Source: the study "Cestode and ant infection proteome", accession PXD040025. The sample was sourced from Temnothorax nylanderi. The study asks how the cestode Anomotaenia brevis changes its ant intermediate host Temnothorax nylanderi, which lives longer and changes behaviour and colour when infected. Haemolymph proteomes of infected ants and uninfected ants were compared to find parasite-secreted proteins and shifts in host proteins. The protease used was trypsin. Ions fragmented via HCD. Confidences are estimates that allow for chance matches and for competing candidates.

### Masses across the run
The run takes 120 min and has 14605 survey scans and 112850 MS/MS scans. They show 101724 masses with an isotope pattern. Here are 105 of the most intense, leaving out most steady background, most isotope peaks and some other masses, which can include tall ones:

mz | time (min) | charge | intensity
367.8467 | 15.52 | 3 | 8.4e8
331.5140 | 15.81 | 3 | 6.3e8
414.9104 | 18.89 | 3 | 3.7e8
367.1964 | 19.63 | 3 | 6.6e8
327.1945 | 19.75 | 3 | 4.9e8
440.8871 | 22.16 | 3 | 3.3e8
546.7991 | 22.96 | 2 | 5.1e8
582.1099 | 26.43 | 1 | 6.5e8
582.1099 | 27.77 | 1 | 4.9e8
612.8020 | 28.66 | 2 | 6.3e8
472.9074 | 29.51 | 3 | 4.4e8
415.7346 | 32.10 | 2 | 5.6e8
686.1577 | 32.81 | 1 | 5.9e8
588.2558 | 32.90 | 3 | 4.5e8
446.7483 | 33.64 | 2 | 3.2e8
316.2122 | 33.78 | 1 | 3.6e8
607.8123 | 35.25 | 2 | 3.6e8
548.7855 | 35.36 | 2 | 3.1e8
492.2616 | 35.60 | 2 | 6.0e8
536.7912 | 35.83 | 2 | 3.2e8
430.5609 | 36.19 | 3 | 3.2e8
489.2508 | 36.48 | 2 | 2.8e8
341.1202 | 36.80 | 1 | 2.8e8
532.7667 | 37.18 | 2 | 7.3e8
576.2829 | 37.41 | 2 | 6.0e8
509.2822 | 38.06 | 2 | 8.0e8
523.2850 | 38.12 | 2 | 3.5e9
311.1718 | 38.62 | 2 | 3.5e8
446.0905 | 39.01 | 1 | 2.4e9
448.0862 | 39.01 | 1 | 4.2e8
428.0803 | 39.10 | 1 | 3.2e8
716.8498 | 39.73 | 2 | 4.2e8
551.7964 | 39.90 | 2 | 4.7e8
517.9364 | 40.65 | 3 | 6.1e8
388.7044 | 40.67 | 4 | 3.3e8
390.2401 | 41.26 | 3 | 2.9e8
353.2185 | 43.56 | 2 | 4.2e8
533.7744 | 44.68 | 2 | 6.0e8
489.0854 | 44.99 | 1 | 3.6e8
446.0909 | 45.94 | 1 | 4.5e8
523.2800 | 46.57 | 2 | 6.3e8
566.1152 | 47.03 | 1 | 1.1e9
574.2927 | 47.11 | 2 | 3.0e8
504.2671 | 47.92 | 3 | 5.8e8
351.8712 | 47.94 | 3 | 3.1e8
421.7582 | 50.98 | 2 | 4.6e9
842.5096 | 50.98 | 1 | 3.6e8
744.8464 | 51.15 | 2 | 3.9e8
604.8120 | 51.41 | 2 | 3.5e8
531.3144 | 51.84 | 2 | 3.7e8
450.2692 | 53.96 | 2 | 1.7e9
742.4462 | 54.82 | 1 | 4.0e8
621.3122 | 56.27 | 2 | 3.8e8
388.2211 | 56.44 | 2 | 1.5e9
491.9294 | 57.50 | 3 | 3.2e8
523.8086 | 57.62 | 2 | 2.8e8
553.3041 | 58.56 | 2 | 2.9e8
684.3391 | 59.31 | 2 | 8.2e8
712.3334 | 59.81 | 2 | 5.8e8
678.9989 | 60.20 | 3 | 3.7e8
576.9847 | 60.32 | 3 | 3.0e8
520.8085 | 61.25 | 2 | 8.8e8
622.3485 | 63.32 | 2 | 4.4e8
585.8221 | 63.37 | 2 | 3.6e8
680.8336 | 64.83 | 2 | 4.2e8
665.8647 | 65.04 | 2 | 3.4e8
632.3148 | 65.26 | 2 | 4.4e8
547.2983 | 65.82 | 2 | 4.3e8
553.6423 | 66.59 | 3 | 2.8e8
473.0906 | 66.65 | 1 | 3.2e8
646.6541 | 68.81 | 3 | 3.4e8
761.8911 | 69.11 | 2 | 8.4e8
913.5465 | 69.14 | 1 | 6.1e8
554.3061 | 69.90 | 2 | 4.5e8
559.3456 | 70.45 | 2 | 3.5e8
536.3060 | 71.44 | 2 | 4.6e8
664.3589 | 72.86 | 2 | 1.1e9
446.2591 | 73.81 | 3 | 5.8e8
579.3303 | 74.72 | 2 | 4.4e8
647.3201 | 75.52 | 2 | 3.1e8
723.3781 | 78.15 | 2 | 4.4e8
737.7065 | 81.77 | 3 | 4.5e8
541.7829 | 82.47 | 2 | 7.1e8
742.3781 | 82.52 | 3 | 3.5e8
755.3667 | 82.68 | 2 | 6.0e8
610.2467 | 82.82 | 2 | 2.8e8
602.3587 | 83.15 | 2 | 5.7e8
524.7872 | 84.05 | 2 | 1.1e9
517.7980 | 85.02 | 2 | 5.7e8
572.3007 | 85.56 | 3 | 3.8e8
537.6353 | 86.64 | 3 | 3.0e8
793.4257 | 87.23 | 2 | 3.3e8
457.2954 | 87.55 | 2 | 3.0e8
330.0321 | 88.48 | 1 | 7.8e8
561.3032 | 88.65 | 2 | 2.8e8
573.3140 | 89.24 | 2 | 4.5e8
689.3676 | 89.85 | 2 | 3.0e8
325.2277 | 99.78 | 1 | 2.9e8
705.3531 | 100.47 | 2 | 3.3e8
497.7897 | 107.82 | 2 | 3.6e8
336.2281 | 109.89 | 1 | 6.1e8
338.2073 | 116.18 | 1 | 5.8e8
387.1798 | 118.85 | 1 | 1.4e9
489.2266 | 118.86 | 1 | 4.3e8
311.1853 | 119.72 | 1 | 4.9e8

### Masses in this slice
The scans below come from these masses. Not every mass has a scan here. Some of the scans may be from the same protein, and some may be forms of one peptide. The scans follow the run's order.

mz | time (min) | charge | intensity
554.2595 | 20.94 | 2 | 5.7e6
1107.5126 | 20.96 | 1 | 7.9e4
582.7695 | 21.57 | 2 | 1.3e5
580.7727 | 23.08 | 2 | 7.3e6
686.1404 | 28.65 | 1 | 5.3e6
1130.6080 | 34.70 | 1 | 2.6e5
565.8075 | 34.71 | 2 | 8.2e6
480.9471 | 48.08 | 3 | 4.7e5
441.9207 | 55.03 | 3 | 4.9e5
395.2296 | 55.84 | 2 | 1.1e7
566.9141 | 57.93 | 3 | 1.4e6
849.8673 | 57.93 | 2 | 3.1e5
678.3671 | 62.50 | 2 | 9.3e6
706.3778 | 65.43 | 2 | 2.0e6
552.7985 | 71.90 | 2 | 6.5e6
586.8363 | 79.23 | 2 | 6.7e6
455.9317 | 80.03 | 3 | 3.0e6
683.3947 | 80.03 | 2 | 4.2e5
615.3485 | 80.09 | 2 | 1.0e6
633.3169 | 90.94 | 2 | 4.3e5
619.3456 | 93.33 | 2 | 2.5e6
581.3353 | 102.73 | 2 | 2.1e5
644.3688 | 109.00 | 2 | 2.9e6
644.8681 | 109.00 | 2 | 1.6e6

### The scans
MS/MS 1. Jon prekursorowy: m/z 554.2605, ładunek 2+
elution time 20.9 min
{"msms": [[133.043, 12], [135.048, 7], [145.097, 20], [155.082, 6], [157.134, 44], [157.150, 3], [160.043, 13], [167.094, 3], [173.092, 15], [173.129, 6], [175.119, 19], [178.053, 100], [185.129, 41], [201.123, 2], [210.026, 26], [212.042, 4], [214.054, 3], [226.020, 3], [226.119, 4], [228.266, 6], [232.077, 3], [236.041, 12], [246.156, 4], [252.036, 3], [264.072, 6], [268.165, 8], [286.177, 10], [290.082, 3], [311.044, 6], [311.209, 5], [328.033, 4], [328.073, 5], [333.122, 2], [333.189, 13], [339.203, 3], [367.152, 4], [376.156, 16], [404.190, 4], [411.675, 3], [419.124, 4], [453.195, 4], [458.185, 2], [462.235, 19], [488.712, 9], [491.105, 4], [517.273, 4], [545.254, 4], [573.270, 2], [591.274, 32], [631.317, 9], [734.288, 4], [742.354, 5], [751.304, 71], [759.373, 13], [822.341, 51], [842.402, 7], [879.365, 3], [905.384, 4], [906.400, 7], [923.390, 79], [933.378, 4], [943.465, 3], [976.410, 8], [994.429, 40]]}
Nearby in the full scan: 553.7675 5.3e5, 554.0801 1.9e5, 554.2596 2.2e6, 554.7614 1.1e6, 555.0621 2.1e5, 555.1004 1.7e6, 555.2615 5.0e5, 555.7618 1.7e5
Proposed peptide: IATAC(+57.02)EESAR, probability 99%
Peak identities: 923.39 y8; 751.30 y6; 822.34 y7; 157.13 a2; 185.13 b2; 994.43 y9; 591.27 y5; 145.10 internal AT-28; 462.24 y4; 175.12 y1; 376.16 y6^2; 173.09 internal AT; 333.19 y3; 133.04 immonium C(cam); 286.18 b3; 488.71 y9-18^2; 268.17 b3-18; 976.41 y9-18; 155.08 internal AT-18; 545.25 prec-18^2; 453.20 y8-18^2; 246.16 y2; 419.12 internal C(+57.02)EE; 905.38 y8-18; 367.15 y6-18^2; 339.20 b4-18; 290.08 internal C(+57.02)E; 232.08 internal AC(+57.02); 411.68 y7^2; 333.12 internal TAC(+57.02)
Probably mixed in: VTM(+15.99)QNLNDR (2+), giving 201.12 b2; 404.19 y3; 517.27 y4; 631.32 y5; 759.37 y6

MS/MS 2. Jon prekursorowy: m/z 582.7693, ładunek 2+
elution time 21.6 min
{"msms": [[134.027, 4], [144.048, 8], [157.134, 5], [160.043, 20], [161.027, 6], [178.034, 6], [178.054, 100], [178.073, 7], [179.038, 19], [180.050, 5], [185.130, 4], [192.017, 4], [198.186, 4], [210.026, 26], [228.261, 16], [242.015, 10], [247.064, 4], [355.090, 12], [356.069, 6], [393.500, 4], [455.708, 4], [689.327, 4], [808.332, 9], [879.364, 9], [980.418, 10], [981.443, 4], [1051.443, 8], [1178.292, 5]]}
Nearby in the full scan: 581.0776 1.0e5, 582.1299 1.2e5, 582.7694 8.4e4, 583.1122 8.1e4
Proposed peptide: IATAC(+57.02)E(+57.02)ESAR, probability 20%; or IATAC(+57.02)EE(+57.02)SAR, probability 20%; or other, probability 60%
The peaks do not settle the modification site.
Peak identities (best match): 980.42 y8; 808.33 y6; 879.36 y7; 157.13 a2; 185.13 b2

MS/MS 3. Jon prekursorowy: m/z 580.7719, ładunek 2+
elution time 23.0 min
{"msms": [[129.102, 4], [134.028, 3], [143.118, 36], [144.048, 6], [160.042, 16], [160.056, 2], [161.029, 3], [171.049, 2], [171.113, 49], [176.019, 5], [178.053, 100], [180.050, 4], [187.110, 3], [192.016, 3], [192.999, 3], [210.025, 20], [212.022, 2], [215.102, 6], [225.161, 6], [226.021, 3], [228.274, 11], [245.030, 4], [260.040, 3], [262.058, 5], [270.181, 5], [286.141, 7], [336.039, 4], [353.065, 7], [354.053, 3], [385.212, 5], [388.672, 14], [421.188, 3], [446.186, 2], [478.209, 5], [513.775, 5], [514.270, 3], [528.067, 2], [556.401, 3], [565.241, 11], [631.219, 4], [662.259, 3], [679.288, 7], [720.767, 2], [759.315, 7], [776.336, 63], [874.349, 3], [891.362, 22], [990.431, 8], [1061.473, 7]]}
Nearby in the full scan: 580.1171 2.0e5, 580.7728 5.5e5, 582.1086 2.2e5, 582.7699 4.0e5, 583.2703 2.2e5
Proposed peptide: VAVDPNSGC(+57.02)NK, probability 99%
Peak identities: 776.34 y7; 171.11 b2; 143.12 a2; 891.36 y8; 388.67 y7^2; 565.24 y5; 990.43 y9; 759.32 y7-17; 286.14 internal AVD; 679.29 y6; 1061.47 y10; 215.10 internal VD; 385.21 b4; 478.21 y4; 270.18 b3; 129.10 y1-18; 421.19 y3; 187.11 internal VD-28; 662.26 y6-17; 446.19 y8^2

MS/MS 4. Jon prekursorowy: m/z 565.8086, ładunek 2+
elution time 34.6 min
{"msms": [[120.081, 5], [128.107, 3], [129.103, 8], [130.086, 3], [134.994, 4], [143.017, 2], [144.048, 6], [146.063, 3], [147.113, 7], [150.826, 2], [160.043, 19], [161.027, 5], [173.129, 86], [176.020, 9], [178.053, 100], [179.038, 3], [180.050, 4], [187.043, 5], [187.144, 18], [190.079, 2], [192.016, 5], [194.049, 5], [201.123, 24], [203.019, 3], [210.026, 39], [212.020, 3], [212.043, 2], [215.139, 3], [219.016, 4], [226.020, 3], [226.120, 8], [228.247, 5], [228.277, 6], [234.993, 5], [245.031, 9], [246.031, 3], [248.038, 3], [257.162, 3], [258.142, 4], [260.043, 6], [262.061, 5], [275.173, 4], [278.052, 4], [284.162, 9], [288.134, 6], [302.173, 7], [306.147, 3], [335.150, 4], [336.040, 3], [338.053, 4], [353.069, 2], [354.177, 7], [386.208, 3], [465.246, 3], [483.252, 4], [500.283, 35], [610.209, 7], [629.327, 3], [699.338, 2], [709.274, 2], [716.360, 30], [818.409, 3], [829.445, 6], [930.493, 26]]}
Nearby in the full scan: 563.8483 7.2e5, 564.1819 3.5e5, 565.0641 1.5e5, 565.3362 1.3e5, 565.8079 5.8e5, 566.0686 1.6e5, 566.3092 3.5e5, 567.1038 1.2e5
Proposed peptide: TVTISEPQQK, probability 99%
Peak identities: 173.13 a2; 500.28 y4; 716.36 y6; 930.49 y8; 201.12 b2; 187.14 internal TI-28; 284.16 b3-18; 226.12 internal PQ; 129.10 y1-18; 147.11 y1; 302.17 b3; 354.18 internal PQQ; 829.45 y7; 275.17 y2; 258.14 y2-17; 215.14 internal TI; 130.09 y1-17; 629.33 y5; 386.21 y3-17; 257.16 y2-18; 699.34 y6-17

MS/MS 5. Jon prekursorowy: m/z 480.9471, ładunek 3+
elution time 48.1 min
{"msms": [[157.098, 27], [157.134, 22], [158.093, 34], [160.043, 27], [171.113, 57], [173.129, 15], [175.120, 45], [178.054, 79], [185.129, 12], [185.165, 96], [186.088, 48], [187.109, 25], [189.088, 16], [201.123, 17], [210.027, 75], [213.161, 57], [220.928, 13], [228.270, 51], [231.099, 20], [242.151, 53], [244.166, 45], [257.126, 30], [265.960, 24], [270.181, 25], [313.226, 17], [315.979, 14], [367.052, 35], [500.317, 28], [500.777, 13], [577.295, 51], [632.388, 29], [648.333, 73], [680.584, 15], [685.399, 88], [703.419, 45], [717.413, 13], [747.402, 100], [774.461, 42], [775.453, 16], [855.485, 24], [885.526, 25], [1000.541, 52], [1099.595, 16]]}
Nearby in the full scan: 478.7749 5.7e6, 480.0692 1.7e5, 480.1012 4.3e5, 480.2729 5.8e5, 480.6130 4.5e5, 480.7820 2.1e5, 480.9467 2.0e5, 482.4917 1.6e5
Proposed peptide: VGLAVDTVGQAGKPK selected as M+1, probability 99%
Peak identities: 685.40 y7; 242.15 y5-17^2; 1000.54 y10; 244.17 y2; 257.13 internal GQA; 500.32 y5; 157.10 b2; 270.18 b3; 885.53 y9; 1099.60 y11; 500.78 y10^2

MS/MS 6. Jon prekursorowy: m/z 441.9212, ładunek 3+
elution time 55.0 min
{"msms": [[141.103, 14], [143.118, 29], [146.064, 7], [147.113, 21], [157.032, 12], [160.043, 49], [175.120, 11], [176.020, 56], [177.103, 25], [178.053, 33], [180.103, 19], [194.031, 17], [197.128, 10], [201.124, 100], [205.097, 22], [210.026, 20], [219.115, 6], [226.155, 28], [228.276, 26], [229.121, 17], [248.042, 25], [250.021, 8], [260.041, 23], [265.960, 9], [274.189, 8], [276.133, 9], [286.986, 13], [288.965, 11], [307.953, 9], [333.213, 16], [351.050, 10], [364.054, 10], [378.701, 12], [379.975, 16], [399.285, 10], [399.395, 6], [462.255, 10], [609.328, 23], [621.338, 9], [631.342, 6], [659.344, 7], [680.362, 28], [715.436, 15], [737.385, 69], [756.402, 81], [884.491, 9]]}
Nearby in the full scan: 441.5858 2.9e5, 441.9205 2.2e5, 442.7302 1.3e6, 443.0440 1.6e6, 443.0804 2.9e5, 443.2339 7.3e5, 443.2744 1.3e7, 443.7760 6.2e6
Proposed peptide: DILPKPAANEVR selected as M+1, probability 99%
Peak identities: 201.12 a2; 756.40 y7; 229.12 b2; 378.70 y7^2; 175.12 y1; 884.49 y8; 274.19 y2; 659.34 y6

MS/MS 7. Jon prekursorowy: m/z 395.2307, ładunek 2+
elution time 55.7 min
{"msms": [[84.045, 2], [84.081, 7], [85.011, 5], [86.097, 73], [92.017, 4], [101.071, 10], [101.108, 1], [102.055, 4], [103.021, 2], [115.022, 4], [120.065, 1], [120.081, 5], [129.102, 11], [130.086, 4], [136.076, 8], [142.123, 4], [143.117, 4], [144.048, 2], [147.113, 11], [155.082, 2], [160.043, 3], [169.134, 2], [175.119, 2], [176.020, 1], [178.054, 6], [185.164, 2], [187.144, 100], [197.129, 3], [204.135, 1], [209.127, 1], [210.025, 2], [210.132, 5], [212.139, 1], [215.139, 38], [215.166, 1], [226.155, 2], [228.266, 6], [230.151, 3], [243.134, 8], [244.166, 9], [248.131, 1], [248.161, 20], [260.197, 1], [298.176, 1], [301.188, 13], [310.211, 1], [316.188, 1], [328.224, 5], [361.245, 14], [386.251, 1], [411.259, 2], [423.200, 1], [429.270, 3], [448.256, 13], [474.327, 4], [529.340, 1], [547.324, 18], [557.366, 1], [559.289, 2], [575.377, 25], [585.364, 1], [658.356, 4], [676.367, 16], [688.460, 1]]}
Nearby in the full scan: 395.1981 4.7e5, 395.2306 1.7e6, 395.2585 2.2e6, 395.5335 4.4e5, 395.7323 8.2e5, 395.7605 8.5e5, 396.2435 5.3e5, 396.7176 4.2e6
Proposed peptide: LEVFGPK, probability 99%
Peak identities: 86.10 immonium L/I; 215.14 a2; 547.32 y5; 676.37 y6; 301.19 y3; 448.26 y4; 129.10 y1-18; 147.11 y1; 244.17 y2; 243.13 b2; 84.08 immonium K-17; 120.08 immonium F; 130.09 y1-17; 658.36 y6-18; 102.06 immonium E; 226.16 y2-18; 84.05 immonium E-18; 155.08 internal GP; 101.11 immonium K

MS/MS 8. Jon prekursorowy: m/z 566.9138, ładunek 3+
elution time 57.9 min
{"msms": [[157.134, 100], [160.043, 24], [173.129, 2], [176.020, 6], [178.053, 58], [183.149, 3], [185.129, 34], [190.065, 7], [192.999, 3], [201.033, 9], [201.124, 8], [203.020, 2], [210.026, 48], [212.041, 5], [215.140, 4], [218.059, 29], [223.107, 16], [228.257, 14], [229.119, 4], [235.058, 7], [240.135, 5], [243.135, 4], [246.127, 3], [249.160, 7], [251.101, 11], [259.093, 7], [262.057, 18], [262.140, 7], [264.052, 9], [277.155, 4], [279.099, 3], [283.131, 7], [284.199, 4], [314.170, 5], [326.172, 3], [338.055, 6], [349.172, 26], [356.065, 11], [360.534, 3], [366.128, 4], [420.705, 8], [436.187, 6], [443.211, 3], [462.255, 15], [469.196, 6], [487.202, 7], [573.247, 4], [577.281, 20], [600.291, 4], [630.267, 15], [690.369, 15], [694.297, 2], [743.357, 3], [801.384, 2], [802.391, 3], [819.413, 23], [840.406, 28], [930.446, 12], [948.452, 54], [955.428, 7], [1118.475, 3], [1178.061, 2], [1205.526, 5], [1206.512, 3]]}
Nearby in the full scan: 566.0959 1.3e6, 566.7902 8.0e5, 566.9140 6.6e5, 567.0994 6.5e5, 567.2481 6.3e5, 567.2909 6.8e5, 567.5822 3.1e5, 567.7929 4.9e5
Proposed peptide: GC(+57.02)IYSYDPIGHC(+57.02)EK, probability 90%
Peak identities: 218.06 b2; 840.41 y7; 630.27 y5; 420.71 y7^2; 190.07 a2; 955.43 y8; 436.19 y3; 1205.53 y10; 573.25 y4; 743.36 y6

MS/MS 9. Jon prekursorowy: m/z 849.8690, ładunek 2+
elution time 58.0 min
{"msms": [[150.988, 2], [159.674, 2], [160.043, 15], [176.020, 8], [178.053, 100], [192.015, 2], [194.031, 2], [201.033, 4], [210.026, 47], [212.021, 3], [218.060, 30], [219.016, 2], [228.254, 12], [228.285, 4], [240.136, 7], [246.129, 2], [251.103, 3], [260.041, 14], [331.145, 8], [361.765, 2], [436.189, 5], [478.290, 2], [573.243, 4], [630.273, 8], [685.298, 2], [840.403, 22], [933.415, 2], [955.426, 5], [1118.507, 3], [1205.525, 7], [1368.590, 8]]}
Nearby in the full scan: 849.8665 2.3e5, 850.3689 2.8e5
Same neutral mass as scan 8, in a different charge state and at about the same time. Recurring here: scan 8's b2, y3, y4, y5, y7, y8 and y10.
Proposed peptide: GC(+57.02)IYSYDPIGHC(+57.02)EK, probability 99%
Peak identities: 218.06 b2; 840.40 y7; 630.27 y5; 1368.59 y11; 331.15 b3; 1205.53 y10; 436.19 y3; 955.43 y8; 573.24 y4; 1118.51 y9

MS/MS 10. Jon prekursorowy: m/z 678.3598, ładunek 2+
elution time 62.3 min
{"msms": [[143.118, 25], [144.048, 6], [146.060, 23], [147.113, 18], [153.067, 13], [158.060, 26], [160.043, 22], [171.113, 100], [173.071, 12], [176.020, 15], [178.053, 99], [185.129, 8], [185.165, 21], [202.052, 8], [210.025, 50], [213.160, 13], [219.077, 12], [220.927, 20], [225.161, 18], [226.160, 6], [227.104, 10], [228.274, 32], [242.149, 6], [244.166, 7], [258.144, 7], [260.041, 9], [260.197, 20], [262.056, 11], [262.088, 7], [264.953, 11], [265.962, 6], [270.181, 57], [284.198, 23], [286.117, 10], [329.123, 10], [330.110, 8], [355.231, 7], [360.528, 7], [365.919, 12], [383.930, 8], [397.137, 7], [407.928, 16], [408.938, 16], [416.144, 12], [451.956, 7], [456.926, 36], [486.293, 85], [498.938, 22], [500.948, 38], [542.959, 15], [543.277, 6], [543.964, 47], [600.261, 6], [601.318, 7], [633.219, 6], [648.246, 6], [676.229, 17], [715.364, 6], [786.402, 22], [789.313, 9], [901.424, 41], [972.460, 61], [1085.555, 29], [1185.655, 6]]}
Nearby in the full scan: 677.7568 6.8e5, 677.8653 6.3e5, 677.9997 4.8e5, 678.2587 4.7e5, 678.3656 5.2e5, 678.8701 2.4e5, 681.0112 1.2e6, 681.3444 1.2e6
Proposed peptide: VAVLADANDPEIK selected as M+1, probability 90%
Peak identities: 171.11 b2; 486.29 y4; 972.46 y9; 270.18 b3; 901.42 y8; 1085.56 y10; 143.12 a2; 284.20 internal AVL; 786.40 y7; 260.20 y2; 147.11 y1; 416.14 internal DAND; 601.32 y5; 543.28 y10^2; 715.36 y6

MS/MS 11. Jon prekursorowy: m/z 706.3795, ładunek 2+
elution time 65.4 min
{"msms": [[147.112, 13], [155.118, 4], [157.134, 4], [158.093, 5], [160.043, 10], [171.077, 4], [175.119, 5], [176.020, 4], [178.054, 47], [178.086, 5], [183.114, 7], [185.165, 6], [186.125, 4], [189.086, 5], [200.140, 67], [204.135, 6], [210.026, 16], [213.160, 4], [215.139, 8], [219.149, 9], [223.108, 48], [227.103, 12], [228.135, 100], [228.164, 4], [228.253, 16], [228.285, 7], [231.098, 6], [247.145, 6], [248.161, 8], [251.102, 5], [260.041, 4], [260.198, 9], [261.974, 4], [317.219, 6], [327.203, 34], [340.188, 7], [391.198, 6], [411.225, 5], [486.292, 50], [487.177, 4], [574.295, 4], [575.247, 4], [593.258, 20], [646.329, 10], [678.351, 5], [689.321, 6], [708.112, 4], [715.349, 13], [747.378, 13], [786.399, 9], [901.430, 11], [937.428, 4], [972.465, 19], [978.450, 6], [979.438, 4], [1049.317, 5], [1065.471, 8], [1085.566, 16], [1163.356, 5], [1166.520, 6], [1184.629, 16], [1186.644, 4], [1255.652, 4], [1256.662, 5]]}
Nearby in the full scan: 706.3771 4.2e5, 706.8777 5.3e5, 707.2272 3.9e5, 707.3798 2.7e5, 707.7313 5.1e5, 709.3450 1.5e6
Proposed peptide: (+57.02)-VAVLADANDPEIK, probability 80%; or other, probability 20%
Peak identities: 228.14 b2; 200.14 a2; 486.29 y4; 327.20 b3; 972.47 y9; 1184.63 y11; 147.11 y1; 227.10 internal PE; 901.43 y8; 260.20 y2; 786.40 y7; 340.19 internal PEI; 185.17 internal VL-28; 1256.66 y12 isotope; 1255.65 y12; 213.16 internal VL

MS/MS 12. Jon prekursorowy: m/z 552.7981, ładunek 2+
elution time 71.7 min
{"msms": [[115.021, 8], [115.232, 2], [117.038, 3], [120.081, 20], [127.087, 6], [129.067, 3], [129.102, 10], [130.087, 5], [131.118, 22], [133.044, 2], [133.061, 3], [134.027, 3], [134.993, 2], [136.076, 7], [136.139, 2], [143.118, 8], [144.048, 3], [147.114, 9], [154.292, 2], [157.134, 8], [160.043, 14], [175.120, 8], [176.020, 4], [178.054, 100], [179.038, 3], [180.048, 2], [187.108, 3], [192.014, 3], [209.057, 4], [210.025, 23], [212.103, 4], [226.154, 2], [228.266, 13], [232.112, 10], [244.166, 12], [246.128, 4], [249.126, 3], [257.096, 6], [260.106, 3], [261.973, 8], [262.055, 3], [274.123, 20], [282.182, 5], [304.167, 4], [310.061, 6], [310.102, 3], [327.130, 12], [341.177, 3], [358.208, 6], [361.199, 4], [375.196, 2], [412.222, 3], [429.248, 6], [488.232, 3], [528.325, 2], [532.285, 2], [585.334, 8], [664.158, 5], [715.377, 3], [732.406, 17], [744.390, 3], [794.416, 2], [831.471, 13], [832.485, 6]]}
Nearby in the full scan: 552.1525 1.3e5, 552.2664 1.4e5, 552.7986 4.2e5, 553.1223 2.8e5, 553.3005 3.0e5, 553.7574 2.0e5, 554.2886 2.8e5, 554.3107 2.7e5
Proposed peptide: LC(+57.02)VFGVANPK, probability 99%
Peak identities: 120.08 immonium F; 274.12 b2; 732.41 y7; 831.47 y8; 244.17 y2; 129.10 y1-18; 147.11 y1; 585.33 y6; 429.25 y4; 358.21 y3; 130.09 y1-17; 304.17 internal VFG; 246.13 a2; 412.22 y4-17; 341.18 y3-17; 715.38 y7-17; 226.15 y2-18; 133.04 immonium C(cam)

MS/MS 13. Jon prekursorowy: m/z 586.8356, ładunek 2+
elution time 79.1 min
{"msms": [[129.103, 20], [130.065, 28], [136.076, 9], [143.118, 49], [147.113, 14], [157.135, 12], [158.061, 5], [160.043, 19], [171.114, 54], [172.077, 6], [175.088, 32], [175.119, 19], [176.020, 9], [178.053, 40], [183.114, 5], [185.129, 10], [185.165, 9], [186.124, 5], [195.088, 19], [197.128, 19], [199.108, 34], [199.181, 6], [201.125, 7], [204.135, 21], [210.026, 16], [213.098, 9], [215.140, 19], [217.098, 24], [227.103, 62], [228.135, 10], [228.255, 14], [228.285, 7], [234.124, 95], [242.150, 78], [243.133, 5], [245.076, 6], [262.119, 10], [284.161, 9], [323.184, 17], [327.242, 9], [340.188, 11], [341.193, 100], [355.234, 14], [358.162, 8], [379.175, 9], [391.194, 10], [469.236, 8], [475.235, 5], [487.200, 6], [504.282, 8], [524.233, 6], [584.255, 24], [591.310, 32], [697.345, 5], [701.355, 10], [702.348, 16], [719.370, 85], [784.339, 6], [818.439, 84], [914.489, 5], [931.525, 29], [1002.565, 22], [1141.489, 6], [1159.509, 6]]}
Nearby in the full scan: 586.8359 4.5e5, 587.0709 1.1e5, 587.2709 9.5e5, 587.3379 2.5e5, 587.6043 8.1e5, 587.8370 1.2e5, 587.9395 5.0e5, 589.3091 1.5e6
Proposed peptide: GLALVQSLSER, probability 99%
Peak identities: 719.37 y6; 818.44 y7; 242.15 b3; 171.11 b2; 143.12 a2; 591.31 y5; 931.53 y8; 1002.57 y9; 175.12 y1; 702.35 y6-17; 355.23 b4; 701.36 y6-18; 391.19 y3; 327.24 a4; 504.28 y4; 914.49 y8-17

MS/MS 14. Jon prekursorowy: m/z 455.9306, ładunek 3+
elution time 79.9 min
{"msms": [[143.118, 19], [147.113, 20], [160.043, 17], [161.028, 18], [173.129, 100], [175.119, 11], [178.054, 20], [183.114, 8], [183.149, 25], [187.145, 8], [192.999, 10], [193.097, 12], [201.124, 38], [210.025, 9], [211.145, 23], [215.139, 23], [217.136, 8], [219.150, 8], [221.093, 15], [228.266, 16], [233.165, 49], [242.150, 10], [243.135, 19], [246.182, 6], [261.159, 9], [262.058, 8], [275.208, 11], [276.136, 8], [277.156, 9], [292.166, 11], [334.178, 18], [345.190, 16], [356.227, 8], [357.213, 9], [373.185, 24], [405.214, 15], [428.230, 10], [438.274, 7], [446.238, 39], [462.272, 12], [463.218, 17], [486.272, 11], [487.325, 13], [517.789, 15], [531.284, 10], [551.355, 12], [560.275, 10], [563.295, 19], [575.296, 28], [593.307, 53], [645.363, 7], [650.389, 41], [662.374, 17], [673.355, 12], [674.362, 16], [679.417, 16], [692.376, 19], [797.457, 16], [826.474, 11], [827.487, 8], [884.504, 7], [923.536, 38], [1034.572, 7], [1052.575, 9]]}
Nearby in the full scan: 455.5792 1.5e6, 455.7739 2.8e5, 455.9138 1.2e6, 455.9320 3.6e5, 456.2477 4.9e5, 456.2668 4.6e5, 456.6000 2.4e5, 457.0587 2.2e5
Proposed peptide: LSIEPFQIYKK, probability 99%
Peak identities: 173.13 a2; 923.54 y7; 201.12 b2; 373.19 internal PFQ; 147.11 y1; 679.42 y5; 405.21 internal QIY; 517.79 y8-18^2; 462.27 y7^2; 551.36 y4; 275.21 y2; 826.47 y6; 486.27 internal PFQI; 1052.58 y8; 183.11 b2-18; 438.27 y3; 1034.57 y8-18

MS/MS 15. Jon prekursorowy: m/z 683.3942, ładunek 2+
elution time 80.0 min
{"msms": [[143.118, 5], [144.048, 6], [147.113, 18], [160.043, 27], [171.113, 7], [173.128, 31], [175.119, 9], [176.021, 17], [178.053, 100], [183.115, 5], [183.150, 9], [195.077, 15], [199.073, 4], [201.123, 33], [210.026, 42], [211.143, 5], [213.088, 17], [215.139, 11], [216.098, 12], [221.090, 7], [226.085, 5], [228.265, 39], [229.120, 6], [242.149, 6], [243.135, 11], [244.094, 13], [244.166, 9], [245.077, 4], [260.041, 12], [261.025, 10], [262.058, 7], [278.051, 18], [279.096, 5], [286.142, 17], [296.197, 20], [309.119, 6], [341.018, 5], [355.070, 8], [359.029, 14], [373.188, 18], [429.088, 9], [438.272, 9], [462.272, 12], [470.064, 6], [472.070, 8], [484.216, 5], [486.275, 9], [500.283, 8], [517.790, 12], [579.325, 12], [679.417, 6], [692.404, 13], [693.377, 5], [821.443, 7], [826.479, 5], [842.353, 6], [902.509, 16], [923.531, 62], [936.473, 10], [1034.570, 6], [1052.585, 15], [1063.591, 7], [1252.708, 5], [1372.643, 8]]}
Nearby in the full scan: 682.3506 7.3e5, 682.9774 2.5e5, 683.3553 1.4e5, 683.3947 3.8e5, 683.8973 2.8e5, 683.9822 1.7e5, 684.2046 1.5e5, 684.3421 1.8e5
Same neutral mass as scan 14, in a different charge state and at about the same time. Shared peaks include scan 14's b2, y1, y3, y5, y6, y7, y7^2 and y8.
Proposed peptide: LSIEPFQIYKK, probability 99%
Peak identities: 923.53 y7; 201.12 b2; 173.13 a2; 296.20 b3-18; 373.19 internal PFQ; 147.11 y1; 1052.59 y8; 462.27 y7^2; 517.79 y8-18^2; 486.28 internal PFQI; 438.27 y3; 679.42 y5; 1034.57 y8-18; 1252.71 y10; 826.48 y6; 183.12 b2-18

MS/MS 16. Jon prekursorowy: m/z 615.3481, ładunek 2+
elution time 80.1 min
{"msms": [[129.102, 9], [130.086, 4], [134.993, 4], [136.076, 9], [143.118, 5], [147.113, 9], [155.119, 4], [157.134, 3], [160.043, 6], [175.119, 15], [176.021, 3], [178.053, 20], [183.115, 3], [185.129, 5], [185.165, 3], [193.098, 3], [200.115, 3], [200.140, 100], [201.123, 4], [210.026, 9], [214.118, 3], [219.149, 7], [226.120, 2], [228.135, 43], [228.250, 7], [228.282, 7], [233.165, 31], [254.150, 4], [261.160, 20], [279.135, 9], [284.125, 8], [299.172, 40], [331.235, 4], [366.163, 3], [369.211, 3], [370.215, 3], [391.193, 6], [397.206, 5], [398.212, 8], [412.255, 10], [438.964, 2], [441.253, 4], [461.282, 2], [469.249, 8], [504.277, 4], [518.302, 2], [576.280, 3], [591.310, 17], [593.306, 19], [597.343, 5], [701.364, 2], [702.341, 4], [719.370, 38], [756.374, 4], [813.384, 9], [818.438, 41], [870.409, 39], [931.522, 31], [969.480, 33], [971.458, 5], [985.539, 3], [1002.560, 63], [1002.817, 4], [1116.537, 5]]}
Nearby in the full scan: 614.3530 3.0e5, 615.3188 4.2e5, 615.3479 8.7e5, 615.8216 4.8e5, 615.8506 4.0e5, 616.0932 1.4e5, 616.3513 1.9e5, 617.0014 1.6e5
Compared with scan 13, the neutral mass is about 57.03 Da heavier. Recurring here: scan 13's y1, y3, y4, y5, y6, y7, y8 and y9. Moved by the same mass: scan 13's b2 to 228.14, b3 to 299.17, b4 to 412.26.
Proposed peptide: (+57.02)-GLALVQSLSER, probability 65%; or other, probability 35%
Peak identities: 200.14 a2; 1002.56 y9; 228.14 b2; 818.44 y7; 299.17 b3; 719.37 y6; 931.52 y8; 591.31 y5; 175.12 y1; 412.26 b4; 391.19 y3; 185.13 internal LA; 702.34 y6-17; 201.12 internal SL; 504.28 y4; 985.54 y9-17; 157.13 internal LA-28; 183.12 internal SL-18; 701.36 y6-18

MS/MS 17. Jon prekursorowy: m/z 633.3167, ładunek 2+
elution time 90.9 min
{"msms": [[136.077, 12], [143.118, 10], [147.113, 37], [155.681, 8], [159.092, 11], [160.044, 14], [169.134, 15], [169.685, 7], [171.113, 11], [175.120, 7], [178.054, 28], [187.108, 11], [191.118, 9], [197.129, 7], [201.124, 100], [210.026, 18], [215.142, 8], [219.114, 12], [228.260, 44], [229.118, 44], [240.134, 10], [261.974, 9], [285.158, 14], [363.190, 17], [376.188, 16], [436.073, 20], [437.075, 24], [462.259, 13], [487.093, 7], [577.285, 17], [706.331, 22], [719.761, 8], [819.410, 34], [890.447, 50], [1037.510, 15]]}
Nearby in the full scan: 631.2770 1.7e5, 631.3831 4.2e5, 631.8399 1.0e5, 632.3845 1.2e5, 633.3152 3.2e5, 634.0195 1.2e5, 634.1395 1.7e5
Proposed peptide: DLFALEDVSEK, probability 99%
Peak identities: 201.12 a2; 890.45 y8; 229.12 b2; 147.11 y1; 819.41 y7; 706.33 y6; 577.29 y5; 363.19 y3; 376.19 b3; 1037.51 y9; 462.26 y4; 219.11 internal FA; 187.11 internal VS; 191.12 internal FA-28

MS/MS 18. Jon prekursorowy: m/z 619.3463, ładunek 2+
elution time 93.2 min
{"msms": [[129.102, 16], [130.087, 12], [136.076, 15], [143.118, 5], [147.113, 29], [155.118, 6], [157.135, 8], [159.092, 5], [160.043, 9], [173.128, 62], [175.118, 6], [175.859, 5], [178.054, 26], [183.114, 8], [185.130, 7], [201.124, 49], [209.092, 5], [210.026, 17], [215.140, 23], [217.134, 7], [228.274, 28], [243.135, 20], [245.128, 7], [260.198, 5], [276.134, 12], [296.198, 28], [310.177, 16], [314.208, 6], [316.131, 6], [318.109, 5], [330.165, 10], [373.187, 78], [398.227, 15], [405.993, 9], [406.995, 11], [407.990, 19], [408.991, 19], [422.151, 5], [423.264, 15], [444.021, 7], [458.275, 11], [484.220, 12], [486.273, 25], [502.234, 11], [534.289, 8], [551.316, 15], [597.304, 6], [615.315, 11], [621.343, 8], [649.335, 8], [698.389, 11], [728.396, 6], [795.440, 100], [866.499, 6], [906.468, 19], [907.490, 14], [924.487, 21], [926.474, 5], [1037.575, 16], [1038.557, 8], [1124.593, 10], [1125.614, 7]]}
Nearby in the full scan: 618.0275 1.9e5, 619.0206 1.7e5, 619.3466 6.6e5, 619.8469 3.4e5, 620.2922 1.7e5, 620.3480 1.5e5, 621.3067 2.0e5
Relative to scan 14, this peptide measures about 128.09 Da lighter. Recurring here: that scan's b2 and y1. Moved by the same mass: scan 14's y3 to 310.18 (y2 here), y4 to 423.26 (y3 here), y5 to 551.32 (y4 here), y6 to 698.39 (y5 here), y7 to 795.44 (y6 here).
Proposed peptide: LSIEPFQIYK, probability 99%
Peak identities: 795.44 y6; 373.19 internal PFQ; 173.13 a2; 201.12 b2; 147.11 y1; 296.20 b3-18; 486.27 internal PFQI; 215.14 internal IE-28; 924.49 y7; 243.14 internal IE; 906.47 y7-18; 310.18 y2; 129.10 y1-18; 1037.58 y8; 551.32 y4; 423.26 y3; 398.23 y6^2; 136.08 immonium Y; 130.09 y1-17; 276.13 internal FQ; 698.39 y5; 502.23 internal EPFQ; 330.17 internal SIE; 1124.59 y9; 183.11 b2-18; 534.29 y4-17; 649.34 internal PFQIY; 217.13 internal PF-28; 245.13 internal PF; 314.21 b3

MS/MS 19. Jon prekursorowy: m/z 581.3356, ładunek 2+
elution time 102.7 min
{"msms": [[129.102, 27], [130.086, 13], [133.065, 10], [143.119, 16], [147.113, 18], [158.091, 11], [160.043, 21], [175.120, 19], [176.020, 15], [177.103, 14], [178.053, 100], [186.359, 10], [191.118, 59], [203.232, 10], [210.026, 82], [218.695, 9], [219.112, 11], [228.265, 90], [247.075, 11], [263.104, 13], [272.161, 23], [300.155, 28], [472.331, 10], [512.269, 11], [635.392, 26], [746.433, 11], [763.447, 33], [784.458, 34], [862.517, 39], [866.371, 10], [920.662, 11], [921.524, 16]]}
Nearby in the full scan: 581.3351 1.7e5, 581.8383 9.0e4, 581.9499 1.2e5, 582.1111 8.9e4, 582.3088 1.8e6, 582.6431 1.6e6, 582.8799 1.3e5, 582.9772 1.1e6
Proposed peptide: (+42.01)-SGIVQYVVVR, probability 90%
Peak identities: 862.52 y7; 763.45 y6; 300.16 b3; 635.39 y5; 272.16 a3; 175.12 y1; 746.43 y6-17; 158.09 y1-17; 472.33 y4

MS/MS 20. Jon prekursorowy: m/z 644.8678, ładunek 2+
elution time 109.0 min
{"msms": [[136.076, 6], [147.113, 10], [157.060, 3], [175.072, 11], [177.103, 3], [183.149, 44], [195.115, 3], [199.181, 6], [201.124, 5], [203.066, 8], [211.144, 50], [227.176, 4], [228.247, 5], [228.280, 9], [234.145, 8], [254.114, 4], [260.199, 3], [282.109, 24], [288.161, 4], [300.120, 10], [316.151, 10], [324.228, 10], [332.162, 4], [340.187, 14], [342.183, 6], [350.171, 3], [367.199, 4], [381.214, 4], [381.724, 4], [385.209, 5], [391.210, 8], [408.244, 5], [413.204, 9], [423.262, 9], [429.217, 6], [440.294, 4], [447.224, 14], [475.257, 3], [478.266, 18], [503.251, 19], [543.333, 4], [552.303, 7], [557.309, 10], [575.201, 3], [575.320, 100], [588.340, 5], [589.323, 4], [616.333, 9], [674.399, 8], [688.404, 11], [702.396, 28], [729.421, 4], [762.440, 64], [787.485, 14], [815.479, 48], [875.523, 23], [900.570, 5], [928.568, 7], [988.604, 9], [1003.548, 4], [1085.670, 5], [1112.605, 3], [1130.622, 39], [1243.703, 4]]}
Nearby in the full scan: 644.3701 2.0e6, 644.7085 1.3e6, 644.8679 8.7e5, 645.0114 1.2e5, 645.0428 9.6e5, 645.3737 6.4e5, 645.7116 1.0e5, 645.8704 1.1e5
Proposed peptide: DSPLLPLEYLK selected as M+1, probability 99%
Peak identities: 762.44 y6; 282.11 b3-18; 875.52 y7; 503.25 internal PLEY; 340.19 internal PLE; 175.07 a2; 324.23 internal PLL; 300.12 b3; 147.11 y1; 423.26 y3; 988.60 y8; 616.33 internal PLEYL; 413.20 b4; 203.07 b2; 552.30 y4; 136.08 immonium Y; 1085.67 y9; 385.21 a4; 543.33 y9^2; 381.72 y6^2; 260.20 y2

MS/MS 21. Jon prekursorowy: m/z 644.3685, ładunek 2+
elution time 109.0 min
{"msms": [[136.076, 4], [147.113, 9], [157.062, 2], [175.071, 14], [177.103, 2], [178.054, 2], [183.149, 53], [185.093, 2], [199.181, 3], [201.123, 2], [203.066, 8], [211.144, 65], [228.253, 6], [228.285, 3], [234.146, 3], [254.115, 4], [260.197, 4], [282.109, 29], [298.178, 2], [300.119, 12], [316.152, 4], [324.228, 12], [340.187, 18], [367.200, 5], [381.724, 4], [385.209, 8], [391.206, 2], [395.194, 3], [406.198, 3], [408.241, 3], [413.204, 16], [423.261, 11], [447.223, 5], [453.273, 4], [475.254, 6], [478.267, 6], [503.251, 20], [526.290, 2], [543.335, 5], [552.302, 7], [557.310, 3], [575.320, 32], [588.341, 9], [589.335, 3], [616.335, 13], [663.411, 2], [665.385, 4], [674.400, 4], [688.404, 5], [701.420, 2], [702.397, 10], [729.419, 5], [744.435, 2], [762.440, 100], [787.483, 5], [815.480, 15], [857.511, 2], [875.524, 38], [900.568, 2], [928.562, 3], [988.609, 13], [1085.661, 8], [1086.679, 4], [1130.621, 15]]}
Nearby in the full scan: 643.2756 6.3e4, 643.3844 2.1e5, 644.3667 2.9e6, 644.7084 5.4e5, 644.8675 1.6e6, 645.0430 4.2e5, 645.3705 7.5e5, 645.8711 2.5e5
Proposed peptide: DSPLLPLEYLK, probability 90%
Peak identities: 762.44 y6; 211.14 internal PL; 183.15 internal PL-28; 875.52 y7; 282.11 b3-18; 503.25 internal PLEY; 340.19 internal PLE; 413.20 b4; 175.07 a2; 616.34 internal PLEYL; 988.61 y8; 324.23 internal PLL; 300.12 b3; 423.26 y3; 147.11 y1; 385.21 a4; 203.07 b2; 1085.66 y9; 552.30 y4; 543.34 y9^2; 665.39 y5; 136.08 immonium Y; 381.72 y6^2; 260.20 y2; 453.27 internal LPLE; 395.19 b4-18; 406.20 internal LEY; 526.29 b5; 298.18 internal SPL; 663.41 internal PLLPLE; 185.09 internal SP; 744.44 y6-18; 857.51 y7-18

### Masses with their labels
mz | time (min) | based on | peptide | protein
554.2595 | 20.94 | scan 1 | IATAC(+57.02)EESAR | Oxidoreductase yrbE (A0A4S2JN01)
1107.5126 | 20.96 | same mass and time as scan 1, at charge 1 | IATAC(+57.02)EESAR | Oxidoreductase yrbE (A0A4S2JN01)
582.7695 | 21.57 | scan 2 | IATAC(+57.02)E(+57.02)ESAR (only a guess) | Oxidoreductase yrbE (A0A4S2JN01), if the peptide is right
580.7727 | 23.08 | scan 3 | VAVDPNSGC(+57.02)NK | Uncharacterized protein LOC112461660 (A0A6J1QLG6)
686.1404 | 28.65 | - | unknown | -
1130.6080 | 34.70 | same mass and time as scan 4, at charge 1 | TVTISEPQQK | Uncharacterized protein LOC112461660 (A0A6J1QLG6)
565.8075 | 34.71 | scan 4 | TVTISEPQQK | Uncharacterized protein LOC112461660 (A0A6J1QLG6)
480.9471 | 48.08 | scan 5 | VGLAVDTVGQAGKPK selected as M+1 | 26S proteasome non-ATPase regulatory subunit 2 (A0A6J1QFL7)
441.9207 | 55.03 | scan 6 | DILPKPAANEVR selected as M+1 | Uncharacterized protein LOC112461660 (A0A6J1QLG6)
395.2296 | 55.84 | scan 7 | LEVFGPK | Oxidoreductase yrbE (A0A4S2JN01)
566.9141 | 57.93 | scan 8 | GC(+57.02)IYSYDPIGHC(+57.02)EK | Proteasome subunit beta type-1 (A0A6J1QCH0)
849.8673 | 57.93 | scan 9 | GC(+57.02)IYSYDPIGHC(+57.02)EK | Proteasome subunit beta type-1 (A0A6J1QCH0)
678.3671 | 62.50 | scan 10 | VAVLADANDPEIK selected as M+1 | Oxidoreductase yrbE (A0A4S2JN01)
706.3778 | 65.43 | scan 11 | (+57.02)-VAVLADANDPEIK (uncertain) | Oxidoreductase yrbE (A0A4S2JN01), if the peptide is right
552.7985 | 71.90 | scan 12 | LC(+57.02)VFGVANPK | Uncharacterized protein LOC112461660 (A0A6J1QLG6)
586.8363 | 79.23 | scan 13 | GLALVQSLSER | Uncharacterized protein LOC112461660 (A0A6J1QLG6)
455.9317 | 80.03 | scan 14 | LSIEPFQIYKK | Uncharacterized protein LOC112461660 (A0A6J1QLG6)
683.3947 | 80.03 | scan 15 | LSIEPFQIYKK | Uncharacterized protein LOC112461660 (A0A6J1QLG6)
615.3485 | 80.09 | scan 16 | (+57.02)-GLALVQSLSER (uncertain) | Uncharacterized protein LOC112461660 (A0A6J1QLG6), if the peptide is right
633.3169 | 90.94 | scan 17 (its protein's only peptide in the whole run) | DLFALEDVSEK | Succinate--CoA ligase [GDP-forming] subunit beta, mitochondrial (A0A6J1QCH9) (rests on one peptide)
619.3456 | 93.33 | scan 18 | LSIEPFQIYK | Uncharacterized protein LOC112461660 (A0A6J1QLG6)
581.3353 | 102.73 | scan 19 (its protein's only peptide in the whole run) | (+42.01)-SGIVQYVVVR | peptidyl-tRNA hydrolase (A0A6J1Q238) (rests on one peptide)
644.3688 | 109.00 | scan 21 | DSPLLPLEYLK | Oxidoreductase yrbE (A0A4S2JN01)
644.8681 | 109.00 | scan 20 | DSPLLPLEYLK selected as M+1 | Oxidoreductase yrbE (A0A4S2JN01)

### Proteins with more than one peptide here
- Scans 1, 7, 10, 20 and 21: 4 peptides of Oxidoreductase yrbE (DBV15_03885, A0A4S2JN01, Temnothorax longispinosus). These scans cover residues 857-867, 895-907, 944-950 and 1019-1028 of its 1045 residues. Scans 2 and 11 may belong here too.
- Scans 3, 4, 6, 12, 13, 14, 15 and 18: 7 peptides of Uncharacterized protein LOC112461660 (LOC112461660, A0A6J1QLG6, Temnothorax curvispinosus). These scans cover residues 19-30, 84-94, 195-204, 254-263, 266-276 and 293-303 of its 339 residues. Scan 16 may belong here too.